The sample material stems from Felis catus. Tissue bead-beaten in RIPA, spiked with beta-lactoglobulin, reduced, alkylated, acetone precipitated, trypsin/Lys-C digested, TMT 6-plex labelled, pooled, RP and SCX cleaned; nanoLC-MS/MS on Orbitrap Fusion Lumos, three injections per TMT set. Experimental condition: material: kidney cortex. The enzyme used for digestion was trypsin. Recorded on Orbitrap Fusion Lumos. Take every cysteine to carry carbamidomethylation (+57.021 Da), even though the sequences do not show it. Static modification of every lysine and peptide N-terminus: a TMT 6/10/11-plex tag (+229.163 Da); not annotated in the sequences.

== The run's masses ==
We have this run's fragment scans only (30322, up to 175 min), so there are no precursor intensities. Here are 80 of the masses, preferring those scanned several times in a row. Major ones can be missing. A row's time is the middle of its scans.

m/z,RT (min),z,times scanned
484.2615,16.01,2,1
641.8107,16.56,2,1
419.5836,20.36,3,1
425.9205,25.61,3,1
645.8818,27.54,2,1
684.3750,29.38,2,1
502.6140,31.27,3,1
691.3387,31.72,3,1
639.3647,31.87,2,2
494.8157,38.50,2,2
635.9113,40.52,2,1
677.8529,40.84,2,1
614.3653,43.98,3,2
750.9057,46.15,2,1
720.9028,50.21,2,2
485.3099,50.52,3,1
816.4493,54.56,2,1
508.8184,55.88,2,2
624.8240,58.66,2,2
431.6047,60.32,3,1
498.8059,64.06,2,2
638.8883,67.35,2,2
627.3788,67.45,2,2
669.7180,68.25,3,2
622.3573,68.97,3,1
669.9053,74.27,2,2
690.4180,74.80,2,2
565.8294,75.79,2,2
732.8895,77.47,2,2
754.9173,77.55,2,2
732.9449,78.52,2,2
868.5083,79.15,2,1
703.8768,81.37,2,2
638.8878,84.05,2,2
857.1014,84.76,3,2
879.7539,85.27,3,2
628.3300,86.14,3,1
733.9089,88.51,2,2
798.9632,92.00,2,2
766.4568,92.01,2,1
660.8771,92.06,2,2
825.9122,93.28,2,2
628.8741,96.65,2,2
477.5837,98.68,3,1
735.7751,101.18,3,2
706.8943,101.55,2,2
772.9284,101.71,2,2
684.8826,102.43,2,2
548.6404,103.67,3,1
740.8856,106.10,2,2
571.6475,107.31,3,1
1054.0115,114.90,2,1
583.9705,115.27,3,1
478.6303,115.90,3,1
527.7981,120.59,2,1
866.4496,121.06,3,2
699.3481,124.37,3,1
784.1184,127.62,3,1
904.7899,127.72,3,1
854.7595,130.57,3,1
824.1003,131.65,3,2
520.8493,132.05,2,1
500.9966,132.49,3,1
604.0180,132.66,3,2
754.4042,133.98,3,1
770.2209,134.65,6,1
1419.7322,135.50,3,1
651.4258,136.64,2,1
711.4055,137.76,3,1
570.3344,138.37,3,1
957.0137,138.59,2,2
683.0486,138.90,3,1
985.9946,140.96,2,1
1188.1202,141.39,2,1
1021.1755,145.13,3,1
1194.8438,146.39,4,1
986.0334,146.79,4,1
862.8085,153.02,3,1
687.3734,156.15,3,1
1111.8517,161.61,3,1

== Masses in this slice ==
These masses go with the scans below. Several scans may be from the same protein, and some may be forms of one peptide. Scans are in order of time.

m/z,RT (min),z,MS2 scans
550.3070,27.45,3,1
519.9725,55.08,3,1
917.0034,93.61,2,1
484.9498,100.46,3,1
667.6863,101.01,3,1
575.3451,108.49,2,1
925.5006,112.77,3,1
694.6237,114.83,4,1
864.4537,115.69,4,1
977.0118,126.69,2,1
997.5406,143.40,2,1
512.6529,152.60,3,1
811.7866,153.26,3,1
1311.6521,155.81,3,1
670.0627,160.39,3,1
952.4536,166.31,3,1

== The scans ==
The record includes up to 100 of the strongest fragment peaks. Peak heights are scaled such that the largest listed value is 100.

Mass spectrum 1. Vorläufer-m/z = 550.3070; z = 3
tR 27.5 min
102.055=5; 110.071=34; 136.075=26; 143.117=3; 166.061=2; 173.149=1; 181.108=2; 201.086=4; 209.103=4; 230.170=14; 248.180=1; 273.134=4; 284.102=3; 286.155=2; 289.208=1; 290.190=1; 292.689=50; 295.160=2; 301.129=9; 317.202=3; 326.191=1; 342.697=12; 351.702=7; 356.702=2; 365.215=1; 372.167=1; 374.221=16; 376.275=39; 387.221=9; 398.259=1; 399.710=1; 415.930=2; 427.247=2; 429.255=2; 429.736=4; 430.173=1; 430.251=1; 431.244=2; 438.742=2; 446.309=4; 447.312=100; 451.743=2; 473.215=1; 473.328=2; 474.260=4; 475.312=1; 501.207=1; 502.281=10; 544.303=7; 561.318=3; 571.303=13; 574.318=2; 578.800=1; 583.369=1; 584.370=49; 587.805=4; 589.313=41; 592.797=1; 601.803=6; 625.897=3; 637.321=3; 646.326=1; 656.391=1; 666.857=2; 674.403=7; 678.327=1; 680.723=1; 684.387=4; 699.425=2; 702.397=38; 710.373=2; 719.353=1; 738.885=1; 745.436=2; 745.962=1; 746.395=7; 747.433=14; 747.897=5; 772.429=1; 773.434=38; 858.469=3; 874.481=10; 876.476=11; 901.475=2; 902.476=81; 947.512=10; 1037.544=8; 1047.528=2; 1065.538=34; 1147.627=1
Interpreted peaks:
mz,ion
376.275,y1
447.312,y2
584.370,y3
292.689,y3++
747.433,y4
876.476,y5
438.742,y5++
947.512,y6
474.260,y6++
1147.627,y8
574.318,y8++
666.857,y11++
317.202,b1
374.221,b2
431.244,b3
502.281,b4
589.313,b5
702.397,b6
773.434,b7
902.476,b8
1065.538,b9
601.803,b10++
637.321,b11++
858.469,y5-H2O
429.736,y5-H2O++
571.303,b5-H2O
684.387,b6-H2O
1047.528,b9-H2O
592.797,b10-H2O++
289.208,a1
561.318,a5
674.403,a6
745.436,a7
874.481,a8
1037.544,a9
544.303,precursor-H2O+++
181.108,int. HA-CO
201.086,int. AE
209.103,int. HA
273.134,int. YH-CO
301.129,int. YH
372.167,int. YHA
430.173,int. EYH
501.207,int. AEYH
102.055,immonium E
110.071,immonium H
136.075,immonium Y
230.170,whole tag
Match: SGGASLAEYHAK
Est. probability: 99%
Source protein: Apolipoprotein A-I (APOA1, A0ABI7YH13)

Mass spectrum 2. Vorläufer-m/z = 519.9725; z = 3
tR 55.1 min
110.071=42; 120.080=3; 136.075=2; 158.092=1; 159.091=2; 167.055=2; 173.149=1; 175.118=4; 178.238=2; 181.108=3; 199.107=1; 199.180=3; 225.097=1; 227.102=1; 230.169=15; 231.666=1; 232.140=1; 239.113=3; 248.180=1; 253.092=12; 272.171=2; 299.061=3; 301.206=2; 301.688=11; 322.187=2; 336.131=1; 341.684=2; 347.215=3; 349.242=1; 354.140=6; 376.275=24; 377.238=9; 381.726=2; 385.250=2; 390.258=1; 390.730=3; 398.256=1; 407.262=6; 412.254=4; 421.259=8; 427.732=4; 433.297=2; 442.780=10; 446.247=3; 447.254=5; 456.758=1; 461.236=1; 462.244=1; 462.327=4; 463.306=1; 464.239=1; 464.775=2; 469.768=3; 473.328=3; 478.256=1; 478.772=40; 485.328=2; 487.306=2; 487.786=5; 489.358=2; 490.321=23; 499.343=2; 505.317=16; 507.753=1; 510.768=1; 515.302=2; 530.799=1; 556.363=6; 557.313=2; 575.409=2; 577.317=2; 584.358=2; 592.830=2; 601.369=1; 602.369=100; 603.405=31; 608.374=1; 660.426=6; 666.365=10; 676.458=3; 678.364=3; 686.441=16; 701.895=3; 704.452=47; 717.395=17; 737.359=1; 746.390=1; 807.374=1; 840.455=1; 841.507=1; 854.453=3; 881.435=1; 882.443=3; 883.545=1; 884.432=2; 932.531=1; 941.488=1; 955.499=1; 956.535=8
Interpreted peaks:
mz,ion
376.275,y1
505.317,y2
602.369,y3
301.688,y3++
717.395,y4
854.453,y5
427.732,y5++
955.499,y6
478.256,y6++
377.238,b1
490.321,b2
603.405,b3
704.452,b4
841.507,b5
421.259,b5++
956.535,b6
478.772,b6++
487.306,y2-H2O
584.358,y3-H2O
686.441,b4-H2O
412.254,b5-H2O++
469.768,b6-H2O++
349.242,a1
462.327,a2
575.409,a3
676.458,a4
199.107,int. PE-CO
225.097,int. HD-CO
227.102,int. PE
239.113,int. TH
253.092,int. HD
336.131,int. THD-H2O
354.140,int. THD
110.071,immonium H
120.080,immonium F
230.169,whole tag
Match: FIITHDPEK
Est. probability: 99%
Source protein: D-amino-acid oxidase (DAO, A0ABI8ACL7)

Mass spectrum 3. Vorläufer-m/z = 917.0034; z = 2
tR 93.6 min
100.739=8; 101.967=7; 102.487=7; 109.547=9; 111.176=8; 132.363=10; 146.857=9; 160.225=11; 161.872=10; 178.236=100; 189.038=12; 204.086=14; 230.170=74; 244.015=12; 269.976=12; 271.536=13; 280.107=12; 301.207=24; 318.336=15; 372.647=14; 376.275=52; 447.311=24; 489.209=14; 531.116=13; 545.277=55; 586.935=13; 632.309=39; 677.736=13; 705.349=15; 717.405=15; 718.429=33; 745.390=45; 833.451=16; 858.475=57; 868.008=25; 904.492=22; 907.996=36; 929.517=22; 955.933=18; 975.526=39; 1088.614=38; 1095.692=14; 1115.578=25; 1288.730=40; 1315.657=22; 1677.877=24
Interpreted peaks:
mz,ion
376.275,y1
447.311,y2
718.429,y5
833.451,y6
904.492,y7
975.526,y8
1088.614,y9
1288.730,y11
301.207,b1
545.277,b3
632.309,b4
745.390,b5
858.475,b6
929.517,b7
1115.578,b9
1315.657,b11
717.405,a5
907.996,precursor-H2O++
230.170,whole tag
Match: AEDSLLAADEAAAK
Est. probability: 99%
Source protein: Tropomyosin 1 (TPM1, A0ABI7YWB5)

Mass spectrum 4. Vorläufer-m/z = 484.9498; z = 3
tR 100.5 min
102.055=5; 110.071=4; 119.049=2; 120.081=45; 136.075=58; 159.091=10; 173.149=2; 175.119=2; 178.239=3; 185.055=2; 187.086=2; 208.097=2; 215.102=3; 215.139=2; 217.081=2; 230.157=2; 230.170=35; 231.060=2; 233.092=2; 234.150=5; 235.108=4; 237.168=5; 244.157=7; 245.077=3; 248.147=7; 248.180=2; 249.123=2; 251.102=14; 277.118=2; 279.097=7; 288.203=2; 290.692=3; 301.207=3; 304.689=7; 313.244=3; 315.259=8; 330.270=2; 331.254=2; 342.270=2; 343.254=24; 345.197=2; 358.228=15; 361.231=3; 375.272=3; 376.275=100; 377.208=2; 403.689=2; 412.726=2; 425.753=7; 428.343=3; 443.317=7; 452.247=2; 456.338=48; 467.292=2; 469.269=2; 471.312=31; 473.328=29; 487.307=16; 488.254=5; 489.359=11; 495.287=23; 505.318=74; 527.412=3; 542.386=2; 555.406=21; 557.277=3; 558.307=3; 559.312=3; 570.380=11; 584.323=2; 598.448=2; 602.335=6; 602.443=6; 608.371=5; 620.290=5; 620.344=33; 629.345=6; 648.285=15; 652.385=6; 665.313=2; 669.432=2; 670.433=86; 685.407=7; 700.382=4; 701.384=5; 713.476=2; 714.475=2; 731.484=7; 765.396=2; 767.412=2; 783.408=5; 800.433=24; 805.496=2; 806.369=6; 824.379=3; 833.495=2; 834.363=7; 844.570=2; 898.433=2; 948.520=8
Interpreted peaks:
mz,ion
376.275,y1
505.318,y2
620.344,y3
783.408,y4
898.433,y5
343.254,b1
456.338,b2
555.406,b3
670.433,b4
833.495,b5
948.520,b6
487.307,y2-H2O
244.157,y2-H2O++
602.335,y3-H2O
765.396,y4-H2O
315.259,a1
428.343,a2
527.412,a3
805.496,a5
215.102,int. VD
217.081,int. DE-CO
245.077,int. DE
251.102,int. DY-CO
279.097,int. DY
102.055,immonium E
136.075,immonium Y
230.170,whole tag
Match: ILVDYDEK
Est. probability: 99%
Source protein: 4-hydroxyphenylpyruvate dioxygenase (HPD, A0ABI7Z1G3)

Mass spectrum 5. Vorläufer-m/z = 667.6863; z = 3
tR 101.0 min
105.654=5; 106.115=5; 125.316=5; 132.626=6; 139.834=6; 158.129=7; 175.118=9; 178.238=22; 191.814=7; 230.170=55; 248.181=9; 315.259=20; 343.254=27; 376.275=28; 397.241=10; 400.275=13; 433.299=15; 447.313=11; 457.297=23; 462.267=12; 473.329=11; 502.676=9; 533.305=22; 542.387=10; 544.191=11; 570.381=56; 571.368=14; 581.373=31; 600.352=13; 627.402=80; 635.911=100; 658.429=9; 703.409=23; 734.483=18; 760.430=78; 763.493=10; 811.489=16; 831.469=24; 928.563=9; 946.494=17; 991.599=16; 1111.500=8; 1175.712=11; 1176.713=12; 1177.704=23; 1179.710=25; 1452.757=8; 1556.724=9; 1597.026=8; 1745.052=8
Interpreted peaks:
mz,ion
175.118,y1
462.267,y4
533.305,y5
703.409,y7
760.430,y8
831.469,y9
946.494,y10
400.275,b2
457.297,b3
570.381,b4
627.402,b5
811.489,b7
542.387,a4
544.191,int. PSEDD
230.170,whole tag
Match: VAGLGPSEDDAGGLASTVR
Est. probability: 99%
Source protein: Cytoskeleton associated protein 4 (CKAP4, A0ABI7ZVG0)

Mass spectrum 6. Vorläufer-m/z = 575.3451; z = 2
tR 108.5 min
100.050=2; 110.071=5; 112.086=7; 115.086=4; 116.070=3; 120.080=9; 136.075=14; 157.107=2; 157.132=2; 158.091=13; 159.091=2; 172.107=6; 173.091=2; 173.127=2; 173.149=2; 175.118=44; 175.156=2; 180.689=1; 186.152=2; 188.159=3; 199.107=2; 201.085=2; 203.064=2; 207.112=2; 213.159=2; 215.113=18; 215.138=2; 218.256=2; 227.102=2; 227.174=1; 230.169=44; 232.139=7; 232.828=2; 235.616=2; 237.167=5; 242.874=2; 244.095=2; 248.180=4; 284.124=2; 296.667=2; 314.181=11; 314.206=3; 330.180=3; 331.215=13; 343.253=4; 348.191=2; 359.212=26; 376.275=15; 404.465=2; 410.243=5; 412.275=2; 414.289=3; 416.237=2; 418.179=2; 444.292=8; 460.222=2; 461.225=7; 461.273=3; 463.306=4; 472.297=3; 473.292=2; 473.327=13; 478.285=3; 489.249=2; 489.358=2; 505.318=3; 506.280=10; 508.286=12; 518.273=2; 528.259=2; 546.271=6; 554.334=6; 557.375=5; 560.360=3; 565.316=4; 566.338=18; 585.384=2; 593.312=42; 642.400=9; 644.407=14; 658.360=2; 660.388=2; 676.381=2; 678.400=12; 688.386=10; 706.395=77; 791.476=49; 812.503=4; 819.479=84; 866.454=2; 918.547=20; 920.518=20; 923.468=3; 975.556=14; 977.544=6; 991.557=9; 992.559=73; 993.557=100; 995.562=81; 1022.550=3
Interpreted peaks:
mz,ion
175.118,y1
232.139,y2
444.292,y4
557.375,y5
644.407,y6
791.476,y7
359.212,b1
506.280,b2
593.312,b3
706.395,b4
819.479,b5
918.547,b6
157.107,y1-H2O
158.091,y1-NH3
215.113,y2-NH3
314.181,y3-NH3
688.386,b4-H2O
478.285,a2
565.316,a3
678.400,a4
566.338,precursor-H2O++
213.159,int. LV
227.174,int. IL
314.206,int. SIL
330.180,int. FSI-H2O
348.191,int. FSI
461.273,int. FSIL
112.086,immonium R-NH3
120.080,immonium F
230.169,whole tag
159.091,y1-NH3 13C
Match: EFSILVGR
Est. probability: 99%
Source protein: Protein S100-A9 (A0ABI7X6K8)

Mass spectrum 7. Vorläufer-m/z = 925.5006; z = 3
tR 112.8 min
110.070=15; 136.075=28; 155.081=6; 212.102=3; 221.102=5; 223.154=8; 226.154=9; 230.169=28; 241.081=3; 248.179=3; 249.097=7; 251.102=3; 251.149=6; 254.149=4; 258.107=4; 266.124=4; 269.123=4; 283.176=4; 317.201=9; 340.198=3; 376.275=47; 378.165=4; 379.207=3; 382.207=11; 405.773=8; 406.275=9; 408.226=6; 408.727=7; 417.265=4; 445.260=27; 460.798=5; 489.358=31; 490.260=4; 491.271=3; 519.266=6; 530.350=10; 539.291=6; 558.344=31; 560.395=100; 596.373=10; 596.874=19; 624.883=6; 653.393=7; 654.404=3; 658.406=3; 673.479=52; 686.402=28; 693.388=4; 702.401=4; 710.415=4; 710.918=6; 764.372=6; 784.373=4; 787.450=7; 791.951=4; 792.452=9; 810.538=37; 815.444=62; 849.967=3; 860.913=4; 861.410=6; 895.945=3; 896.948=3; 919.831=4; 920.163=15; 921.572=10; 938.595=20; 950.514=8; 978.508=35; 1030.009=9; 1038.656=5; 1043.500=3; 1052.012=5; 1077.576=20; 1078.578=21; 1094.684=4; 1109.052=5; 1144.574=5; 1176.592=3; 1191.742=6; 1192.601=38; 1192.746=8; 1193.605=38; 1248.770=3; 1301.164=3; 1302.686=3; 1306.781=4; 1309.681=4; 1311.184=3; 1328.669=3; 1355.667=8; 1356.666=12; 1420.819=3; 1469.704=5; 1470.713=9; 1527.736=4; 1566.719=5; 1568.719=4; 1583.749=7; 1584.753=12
Interpreted peaks:
mz,ion
376.275,y1
489.358,y2
560.395,y3
673.479,y4
810.538,y5
405.773,y5++
938.595,y6
1094.684,y8
1191.742,y9
596.373,y9++
1248.770,y10
624.883,y10++
653.393,y11++
710.415,y12++
791.951,y13++
317.201,b1
445.260,b2
558.344,b3
686.402,b4
815.444,b5
978.508,b6
1077.576,b7
1192.601,b8
1355.667,b9
1469.704,b10
1583.749,b12
921.572,y6-NH3
1566.719,b12-NH3
417.265,a2
530.350,a3
658.406,a4
787.450,a5
950.514,a6
919.831,precursor-NH3+++
155.081,int. GP
212.102,int. GGP
223.154,int. HI-CO
251.149,int. HI
254.149,int. PGV
258.107,int. QE
266.124,int. QH
269.123,int. GGPG
378.165,int. YVD
379.207,int. QHI
382.207,int. PGVQ
519.266,int. PGVQH
110.070,immonium H
136.075,immonium Y
230.169,whole tag
406.275,y5++ 13C
1078.578,b7 13C
1192.746,y9 13C
1193.605,b8 13C
1356.666,b9 13C
1584.753,b12 13C
Match: SQIQEYVDYNGGPGVQHIALK
Est. probability: 99%
Source protein: 4-hydroxyphenylpyruvate dioxygenase (HPD, A0ABI7Z1G3)

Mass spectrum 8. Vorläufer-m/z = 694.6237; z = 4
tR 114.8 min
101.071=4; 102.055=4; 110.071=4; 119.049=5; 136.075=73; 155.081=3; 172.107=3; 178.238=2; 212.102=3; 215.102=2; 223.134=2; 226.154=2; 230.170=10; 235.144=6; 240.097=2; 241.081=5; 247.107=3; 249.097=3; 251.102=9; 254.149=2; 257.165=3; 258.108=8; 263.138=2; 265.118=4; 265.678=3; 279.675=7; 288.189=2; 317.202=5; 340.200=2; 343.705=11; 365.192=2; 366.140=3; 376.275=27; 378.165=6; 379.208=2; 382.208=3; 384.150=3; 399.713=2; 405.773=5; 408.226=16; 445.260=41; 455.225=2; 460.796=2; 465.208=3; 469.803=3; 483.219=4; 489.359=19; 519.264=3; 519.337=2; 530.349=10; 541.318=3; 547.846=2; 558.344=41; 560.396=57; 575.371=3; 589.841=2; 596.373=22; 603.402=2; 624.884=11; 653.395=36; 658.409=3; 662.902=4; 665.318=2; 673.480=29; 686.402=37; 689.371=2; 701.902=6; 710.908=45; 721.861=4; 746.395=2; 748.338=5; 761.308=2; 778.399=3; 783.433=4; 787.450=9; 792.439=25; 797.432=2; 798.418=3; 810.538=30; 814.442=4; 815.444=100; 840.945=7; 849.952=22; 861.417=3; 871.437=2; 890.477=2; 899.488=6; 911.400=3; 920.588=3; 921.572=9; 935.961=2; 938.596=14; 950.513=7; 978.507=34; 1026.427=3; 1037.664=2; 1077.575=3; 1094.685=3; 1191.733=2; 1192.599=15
Against scan 7, the neutral mass is about 0.99 Da heavier. The peaks in common include scan 7's y5, y5++, y6, y8, y9, y9++, y10++ and y11++. Moved by the same mass, divided by the ion's charge: scan 7's y12++ to 710.908, y13++ to 792.439.
Interpreted peaks:
mz,ion
376.275,y1
489.359,y2
560.396,y3
673.480,y4
810.538,y5
405.773,y5++
938.596,y6
469.803,y6++
1037.664,y7
519.337,y7++
1094.685,y8
547.846,y8++
1191.733,y9
596.373,y9++
624.884,y10++
653.395,y11++
710.908,y12++
792.439,y13++
849.952,y14++
899.488,y15++
317.202,b1
445.260,b2
558.344,b3
686.402,b4
815.444,b5
978.507,b6
1077.575,b7
1192.599,b8
921.572,y6-NH3
840.945,y14-H2O++
890.477,y15-H2O++
541.318,b3-NH3
797.432,b5-H2O
798.418,b5-NH3
530.349,a3
658.409,a4
787.450,a5
950.513,a6
155.081,int. GP
212.102,int. GGP
215.102,int. VD
235.144,int. YV-CO
240.097,int. QE-H2O
254.149,int. PGV
258.108,int. QE
263.138,int. YV
365.192,int. VQH
378.165,int. YVD
379.208,int. QHI
382.208,int. PGVQ
519.264,int. PGVQH
101.071,immonium Q
102.055,immonium E
110.071,immonium H
136.075,immonium Y
230.170,whole tag
Match: SQIQEYVDYN(deam)GGPGVQHIALK
Est. probability: 98%
Source protein: 4-hydroxyphenylpyruvate dioxygenase (HPD, A0ABI7Z1G3)

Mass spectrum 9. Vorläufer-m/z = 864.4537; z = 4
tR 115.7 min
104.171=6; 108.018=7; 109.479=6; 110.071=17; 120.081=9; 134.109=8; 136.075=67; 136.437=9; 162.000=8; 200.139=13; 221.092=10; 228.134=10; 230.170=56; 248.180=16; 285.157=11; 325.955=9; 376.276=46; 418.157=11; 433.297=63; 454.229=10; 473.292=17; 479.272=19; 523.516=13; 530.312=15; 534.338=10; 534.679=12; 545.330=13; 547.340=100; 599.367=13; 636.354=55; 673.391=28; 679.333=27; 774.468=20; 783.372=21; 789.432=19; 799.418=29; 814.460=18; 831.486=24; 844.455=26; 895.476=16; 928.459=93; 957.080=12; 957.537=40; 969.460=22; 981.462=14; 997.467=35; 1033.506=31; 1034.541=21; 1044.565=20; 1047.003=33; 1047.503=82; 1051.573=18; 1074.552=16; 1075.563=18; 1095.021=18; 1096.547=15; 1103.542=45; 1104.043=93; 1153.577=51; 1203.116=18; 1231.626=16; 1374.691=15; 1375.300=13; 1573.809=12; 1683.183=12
Interpreted peaks:
mz,ion
376.276,y1
433.297,y2
547.340,y3
774.468,y5
831.486,y6
1051.573,y8
473.292,b3
636.354,b4
799.418,b5
928.459,b6
1096.547,b8
997.467,b16++
1047.003,b17++
1103.542,b18++
530.312,y3-NH3
814.460,y6-NH3
1034.541,y8-NH3
673.391,y11-NH3++
1095.021,b18-NH3++
200.139,int. NL-CO
221.092,int. GY
228.134,int. NL
285.157,int. GNL
110.071,immonium H
136.075,immonium Y
230.170,whole tag
1047.503,b17++ 13C
1104.043,b18++ 13C
Match: SGVYYEPACTQTVNHGVLVVGYGNLNGK
Est. probability: 99%
Source protein: Cathepsin S (CTSS, A0ABI7ZVM4)

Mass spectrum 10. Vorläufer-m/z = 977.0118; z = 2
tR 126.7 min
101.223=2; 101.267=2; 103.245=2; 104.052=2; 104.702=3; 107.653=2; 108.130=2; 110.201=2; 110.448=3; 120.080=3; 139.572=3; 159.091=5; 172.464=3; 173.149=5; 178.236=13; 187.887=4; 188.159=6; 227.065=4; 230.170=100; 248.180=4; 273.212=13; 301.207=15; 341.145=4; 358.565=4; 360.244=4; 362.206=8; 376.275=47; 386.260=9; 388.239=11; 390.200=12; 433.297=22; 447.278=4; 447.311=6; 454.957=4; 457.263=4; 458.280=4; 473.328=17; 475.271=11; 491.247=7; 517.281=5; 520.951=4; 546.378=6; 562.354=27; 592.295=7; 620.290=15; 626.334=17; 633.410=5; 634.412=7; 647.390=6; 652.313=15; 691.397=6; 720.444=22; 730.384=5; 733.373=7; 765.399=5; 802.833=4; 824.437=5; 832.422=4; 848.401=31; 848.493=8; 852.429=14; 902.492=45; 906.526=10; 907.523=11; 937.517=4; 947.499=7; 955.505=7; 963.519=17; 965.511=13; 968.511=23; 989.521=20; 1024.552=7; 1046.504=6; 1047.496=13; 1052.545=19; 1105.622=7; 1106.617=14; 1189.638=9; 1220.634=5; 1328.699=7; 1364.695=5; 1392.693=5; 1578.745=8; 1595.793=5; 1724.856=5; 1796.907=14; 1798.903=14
Interpreted peaks:
mz,ion
376.275,y1
433.297,y2
546.378,y3
633.410,y4
720.444,y5
906.526,y6
1105.622,y8
1220.634,y9
390.200,b1
491.247,b2
620.290,b3
733.373,b4
848.401,b5
1047.496,b7
362.206,a1
592.295,a3
159.091,immonium W
230.170,whole tag
907.523,y6 13C
Match: CTELDQAWSSLGK
Est. probability: 99%
Source protein: Spectrin alpha, non-erythrocytic 1 (SPTAN1, A0ABI8AFX9)

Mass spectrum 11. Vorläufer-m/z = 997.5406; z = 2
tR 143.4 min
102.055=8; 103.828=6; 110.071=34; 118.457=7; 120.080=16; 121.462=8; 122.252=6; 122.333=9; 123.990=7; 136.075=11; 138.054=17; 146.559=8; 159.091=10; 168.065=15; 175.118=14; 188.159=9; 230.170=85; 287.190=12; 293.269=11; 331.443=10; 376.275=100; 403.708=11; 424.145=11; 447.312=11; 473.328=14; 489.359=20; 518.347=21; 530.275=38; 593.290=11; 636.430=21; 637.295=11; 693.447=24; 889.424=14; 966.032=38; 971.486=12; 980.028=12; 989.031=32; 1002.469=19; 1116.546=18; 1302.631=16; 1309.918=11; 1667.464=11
Interpreted peaks:
mz,ion
376.275,y1
489.359,y2
636.430,y3
693.447,y4
287.190,b1
530.275,b3
1002.469,b9
989.031,precursor-NH3++
102.055,immonium E
120.080,immonium F
159.091,immonium W
230.170,whole tag
Match: GQDEASAGGLWGFIK
Est. probability: 99%
Source protein: Non-canonical purine NTP phosphatase/PRRC1 domain-containing protein (PRRC1, A0ABI7YVQ3)

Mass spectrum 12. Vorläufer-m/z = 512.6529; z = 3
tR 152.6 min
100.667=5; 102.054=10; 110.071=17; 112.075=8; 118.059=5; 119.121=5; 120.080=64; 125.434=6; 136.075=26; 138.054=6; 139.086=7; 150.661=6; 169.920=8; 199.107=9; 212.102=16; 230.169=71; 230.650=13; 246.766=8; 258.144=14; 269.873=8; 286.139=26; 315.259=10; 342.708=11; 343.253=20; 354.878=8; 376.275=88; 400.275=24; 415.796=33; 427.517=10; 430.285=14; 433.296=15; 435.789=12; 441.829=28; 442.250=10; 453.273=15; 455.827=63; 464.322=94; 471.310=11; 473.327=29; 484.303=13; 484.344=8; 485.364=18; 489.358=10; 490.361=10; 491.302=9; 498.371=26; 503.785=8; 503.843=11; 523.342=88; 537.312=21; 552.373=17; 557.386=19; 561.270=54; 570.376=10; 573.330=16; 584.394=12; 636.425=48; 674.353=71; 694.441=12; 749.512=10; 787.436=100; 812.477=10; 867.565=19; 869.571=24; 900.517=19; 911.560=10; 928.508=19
Interpreted peaks:
mz,ion
376.275,y1
523.342,y2
636.425,y3
749.512,y4
561.270,b3
674.353,b4
787.436,b5
900.517,b6
120.080,immonium F
230.169,whole tag
Match: DTDLLILFK
Est. probability: 99%
Source protein: Small RNA binding exonuclease protection factor La (SSB, A0ABI7ZJN1)

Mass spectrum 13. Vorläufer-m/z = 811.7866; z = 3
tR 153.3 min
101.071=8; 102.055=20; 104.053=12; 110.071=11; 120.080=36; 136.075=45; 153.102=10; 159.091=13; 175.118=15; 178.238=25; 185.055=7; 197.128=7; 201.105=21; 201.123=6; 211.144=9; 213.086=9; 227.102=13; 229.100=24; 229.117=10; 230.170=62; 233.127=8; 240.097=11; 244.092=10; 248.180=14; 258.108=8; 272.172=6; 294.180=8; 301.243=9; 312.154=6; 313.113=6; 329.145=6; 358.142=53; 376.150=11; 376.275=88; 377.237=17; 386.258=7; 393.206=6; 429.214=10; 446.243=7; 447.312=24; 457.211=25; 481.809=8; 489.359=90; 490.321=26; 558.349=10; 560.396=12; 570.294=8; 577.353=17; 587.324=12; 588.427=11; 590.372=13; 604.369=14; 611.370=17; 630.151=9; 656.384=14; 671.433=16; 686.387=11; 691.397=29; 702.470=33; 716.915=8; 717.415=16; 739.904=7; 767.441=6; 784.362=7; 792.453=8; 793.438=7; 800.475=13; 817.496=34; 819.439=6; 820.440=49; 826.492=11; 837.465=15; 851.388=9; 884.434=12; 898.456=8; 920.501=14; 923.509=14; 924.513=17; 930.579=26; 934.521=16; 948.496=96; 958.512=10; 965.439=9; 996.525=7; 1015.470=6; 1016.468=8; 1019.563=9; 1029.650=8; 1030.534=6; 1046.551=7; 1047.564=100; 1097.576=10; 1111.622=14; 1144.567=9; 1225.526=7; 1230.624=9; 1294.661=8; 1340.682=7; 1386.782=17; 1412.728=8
Interpreted peaks:
mz,ion
376.275,y1
489.359,y2
588.427,y3
702.470,y4
817.496,y5
930.579,y6
1029.650,y7
1386.782,y10
377.237,b1
490.321,b2
577.353,b3
691.397,b4
820.440,b5
948.496,b6
1047.564,b7
800.475,y5-NH3
1030.534,b7-NH3
792.453,a5
920.501,a6
1019.563,a7
197.128,int. VP
201.105,int. PM-CO
201.123,int. IS
229.100,int. PM
229.117,int. EV
240.097,int. EQ-H2O
244.092,int. NE
258.108,int. EQ
329.145,int. DNV
358.142,int. PME
457.211,int. VPME
570.294,int. PMEVI
101.071,immonium Q
102.055,immonium E
104.053,immonium M
120.080,immonium F
230.170,whole tag
Match: FISNEQVPMEVIDNVIK
Est. probability: 99%
Source protein: Iodotyrosine deiodinase 1 (IYD, A0ABI7XED0)

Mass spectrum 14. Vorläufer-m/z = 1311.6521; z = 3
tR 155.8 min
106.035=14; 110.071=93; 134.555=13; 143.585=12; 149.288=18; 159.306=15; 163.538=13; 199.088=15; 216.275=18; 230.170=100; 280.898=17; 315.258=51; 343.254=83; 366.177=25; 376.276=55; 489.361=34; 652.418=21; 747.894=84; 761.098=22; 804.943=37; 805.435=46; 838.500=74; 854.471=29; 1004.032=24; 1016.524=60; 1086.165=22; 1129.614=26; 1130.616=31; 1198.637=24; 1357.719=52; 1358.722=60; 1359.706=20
Interpreted peaks:
mz,ion
376.276,y1
489.361,y2
652.418,y3
838.500,y4
1198.637,y8
343.254,b1
1016.524,b7
1129.614,b8
1357.719,b10
747.894,b11++
315.258,a1
366.177,int. IDH
110.071,immonium H
230.170,whole tag
1130.616,b8 13C
1358.722,b10 13C
1359.706,b10 13C2
Match: LPSCSLEIIDHIVGNQPDQEMESASDWYLK
Est. probability: 90%
Source protein: 4-hydroxyphenylpyruvate dioxygenase (HPD, A0ABI7Z1G3)

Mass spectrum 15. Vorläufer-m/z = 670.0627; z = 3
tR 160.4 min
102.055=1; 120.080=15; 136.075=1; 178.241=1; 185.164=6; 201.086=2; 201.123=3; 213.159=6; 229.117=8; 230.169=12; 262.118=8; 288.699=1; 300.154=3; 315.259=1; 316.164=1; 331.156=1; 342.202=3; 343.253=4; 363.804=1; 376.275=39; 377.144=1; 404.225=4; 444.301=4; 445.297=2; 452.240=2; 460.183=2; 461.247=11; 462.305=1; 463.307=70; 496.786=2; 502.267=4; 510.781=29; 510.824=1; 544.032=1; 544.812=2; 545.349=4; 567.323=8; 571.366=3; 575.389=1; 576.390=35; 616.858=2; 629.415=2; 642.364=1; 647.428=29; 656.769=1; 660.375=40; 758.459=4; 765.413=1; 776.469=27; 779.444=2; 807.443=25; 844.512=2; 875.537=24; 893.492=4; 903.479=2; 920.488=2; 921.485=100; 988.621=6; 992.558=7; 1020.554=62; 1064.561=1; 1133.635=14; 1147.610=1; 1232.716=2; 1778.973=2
Interpreted peaks:
mz,ion
376.275,y1
463.307,y2
576.390,y3
288.699,y3++
647.428,y4
776.469,y5
875.537,y6
988.621,y7
343.253,b1
444.301,b2
545.349,b3
660.375,b4
807.443,b5
921.485,b6
1020.554,b7
1133.635,b8
1232.716,b9
445.297,y2-H2O
629.415,y4-H2O
758.459,y5-H2O
642.364,b4-H2O
903.479,b6-H2O
315.259,a1
779.444,a5
893.492,a6
992.558,a7
185.164,int. VI-CO
201.086,int. EA
201.123,int. LS
213.159,int. VI
229.117,int. VE
262.118,int. FN
300.154,int. VEA
342.202,int. IVE
377.144,int. DFN
102.055,immonium E
120.080,immonium F
230.169,whole tag
Match: LTTDFNVIVEALSK
Est. probability: 99%
Source protein: Small RNA binding exonuclease protection factor La (SSB, A0ABI7ZJN1)

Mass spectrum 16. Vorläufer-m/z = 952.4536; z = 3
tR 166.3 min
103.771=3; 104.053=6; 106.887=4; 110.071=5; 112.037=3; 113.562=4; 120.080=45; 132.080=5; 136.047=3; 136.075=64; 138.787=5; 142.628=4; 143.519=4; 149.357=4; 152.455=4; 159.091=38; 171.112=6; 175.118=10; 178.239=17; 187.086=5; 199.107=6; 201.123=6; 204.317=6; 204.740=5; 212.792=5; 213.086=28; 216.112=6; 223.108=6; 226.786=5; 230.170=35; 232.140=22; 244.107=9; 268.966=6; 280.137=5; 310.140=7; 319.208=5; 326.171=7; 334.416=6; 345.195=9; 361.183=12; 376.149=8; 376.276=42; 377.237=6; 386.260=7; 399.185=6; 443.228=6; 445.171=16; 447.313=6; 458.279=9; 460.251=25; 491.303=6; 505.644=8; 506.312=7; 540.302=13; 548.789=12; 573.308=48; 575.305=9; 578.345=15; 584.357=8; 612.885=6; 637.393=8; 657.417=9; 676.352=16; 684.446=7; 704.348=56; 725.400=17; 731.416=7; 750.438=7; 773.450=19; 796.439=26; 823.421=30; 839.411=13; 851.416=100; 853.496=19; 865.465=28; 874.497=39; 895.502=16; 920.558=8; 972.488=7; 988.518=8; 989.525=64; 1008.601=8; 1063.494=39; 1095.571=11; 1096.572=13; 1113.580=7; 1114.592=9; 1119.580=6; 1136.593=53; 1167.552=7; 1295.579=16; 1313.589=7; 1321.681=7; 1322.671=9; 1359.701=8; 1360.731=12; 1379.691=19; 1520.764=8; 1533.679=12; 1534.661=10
Interpreted peaks:
mz,ion
175.118,y1
232.140,y2
361.183,y3
460.251,y4
773.450,y7
874.497,y8
989.525,y9
1136.593,y10
1322.671,y11
1379.691,y12
345.195,b1
458.279,b2
573.308,b3
704.348,b4
851.416,b5
1063.494,b7
1313.589,b9
1533.679,b11
443.228,y4-NH3
1295.579,b9-H2O
676.352,a4
823.421,a5
201.123,int. SL
213.086,int. PD
216.112,int. GW-CO
244.107,int. GW
376.149,int. PDY
104.053,immonium M
120.080,immonium F
136.075,immonium Y
159.091,immonium W
230.170,whole tag
1534.661,b11 13C
Match: DLDMFPDYSYGWFN(deam)TSLIVEGR
Est. probability: 90%
Source protein: D-amino-acid oxidase (DAO, A0ABI8ACL7)

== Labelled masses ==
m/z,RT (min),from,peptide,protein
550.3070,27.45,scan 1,SGGASLAEYHAK,APOA1
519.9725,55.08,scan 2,FIITHDPEK,DAO
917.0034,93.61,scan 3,AEDSLLAADEAAAK,TPM1
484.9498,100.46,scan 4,ILVDYDEK,HPD
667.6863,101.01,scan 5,VAGLGPSEDDAGGLASTVR,CKAP4
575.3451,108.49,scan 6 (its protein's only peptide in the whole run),EFSILVGR,Protein S100-A9 (A0ABI7X6K8) (rests on one peptide)
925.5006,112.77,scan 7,SQIQEYVDYNGGPGVQHIALK,HPD
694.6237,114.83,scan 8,SQIQEYVDYN(deam)GGPGVQHIALK,HPD
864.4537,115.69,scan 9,SGVYYEPACTQTVNHGVLVVGYGNLNGK,CTSS
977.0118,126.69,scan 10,CTELDQAWSSLGK,SPTAN1
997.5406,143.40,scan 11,GQDEASAGGLWGFIK,PRRC1
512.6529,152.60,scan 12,DTDLLILFK,SSB
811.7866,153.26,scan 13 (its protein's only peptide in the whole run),FISNEQVPMEVIDNVIK,IYD (rests on one peptide)
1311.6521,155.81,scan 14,LPSCSLEIIDHIVGNQPDQEMESASDWYLK,HPD
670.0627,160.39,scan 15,LTTDFNVIVEALSK,SSB
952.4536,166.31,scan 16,DLDMFPDYSYGWFN(deam)TSLIVEGR,DAO

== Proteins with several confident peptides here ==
- Scans 2 and 16: 2 peptides of D-amino-acid oxidase (DAO, A0ABI8ACL7). These scans cover residues 121-142 and 313-321 of its 447 residues.
- Scans 4, 7, 8 and 14: 3 peptides of 4-hydroxyphenylpyruvate dioxygenase (HPD, A0ABI7Z1G3). These scans cover residues 173-202, 250-270 and 322-329 of its 393 residues.
- Scans 12 and 15: 2 peptides of Small RNA binding exonuclease protection factor La (SSB, A0ABI7ZJN1). These scans cover residues 61-74 and 177-185 of its 380 residues.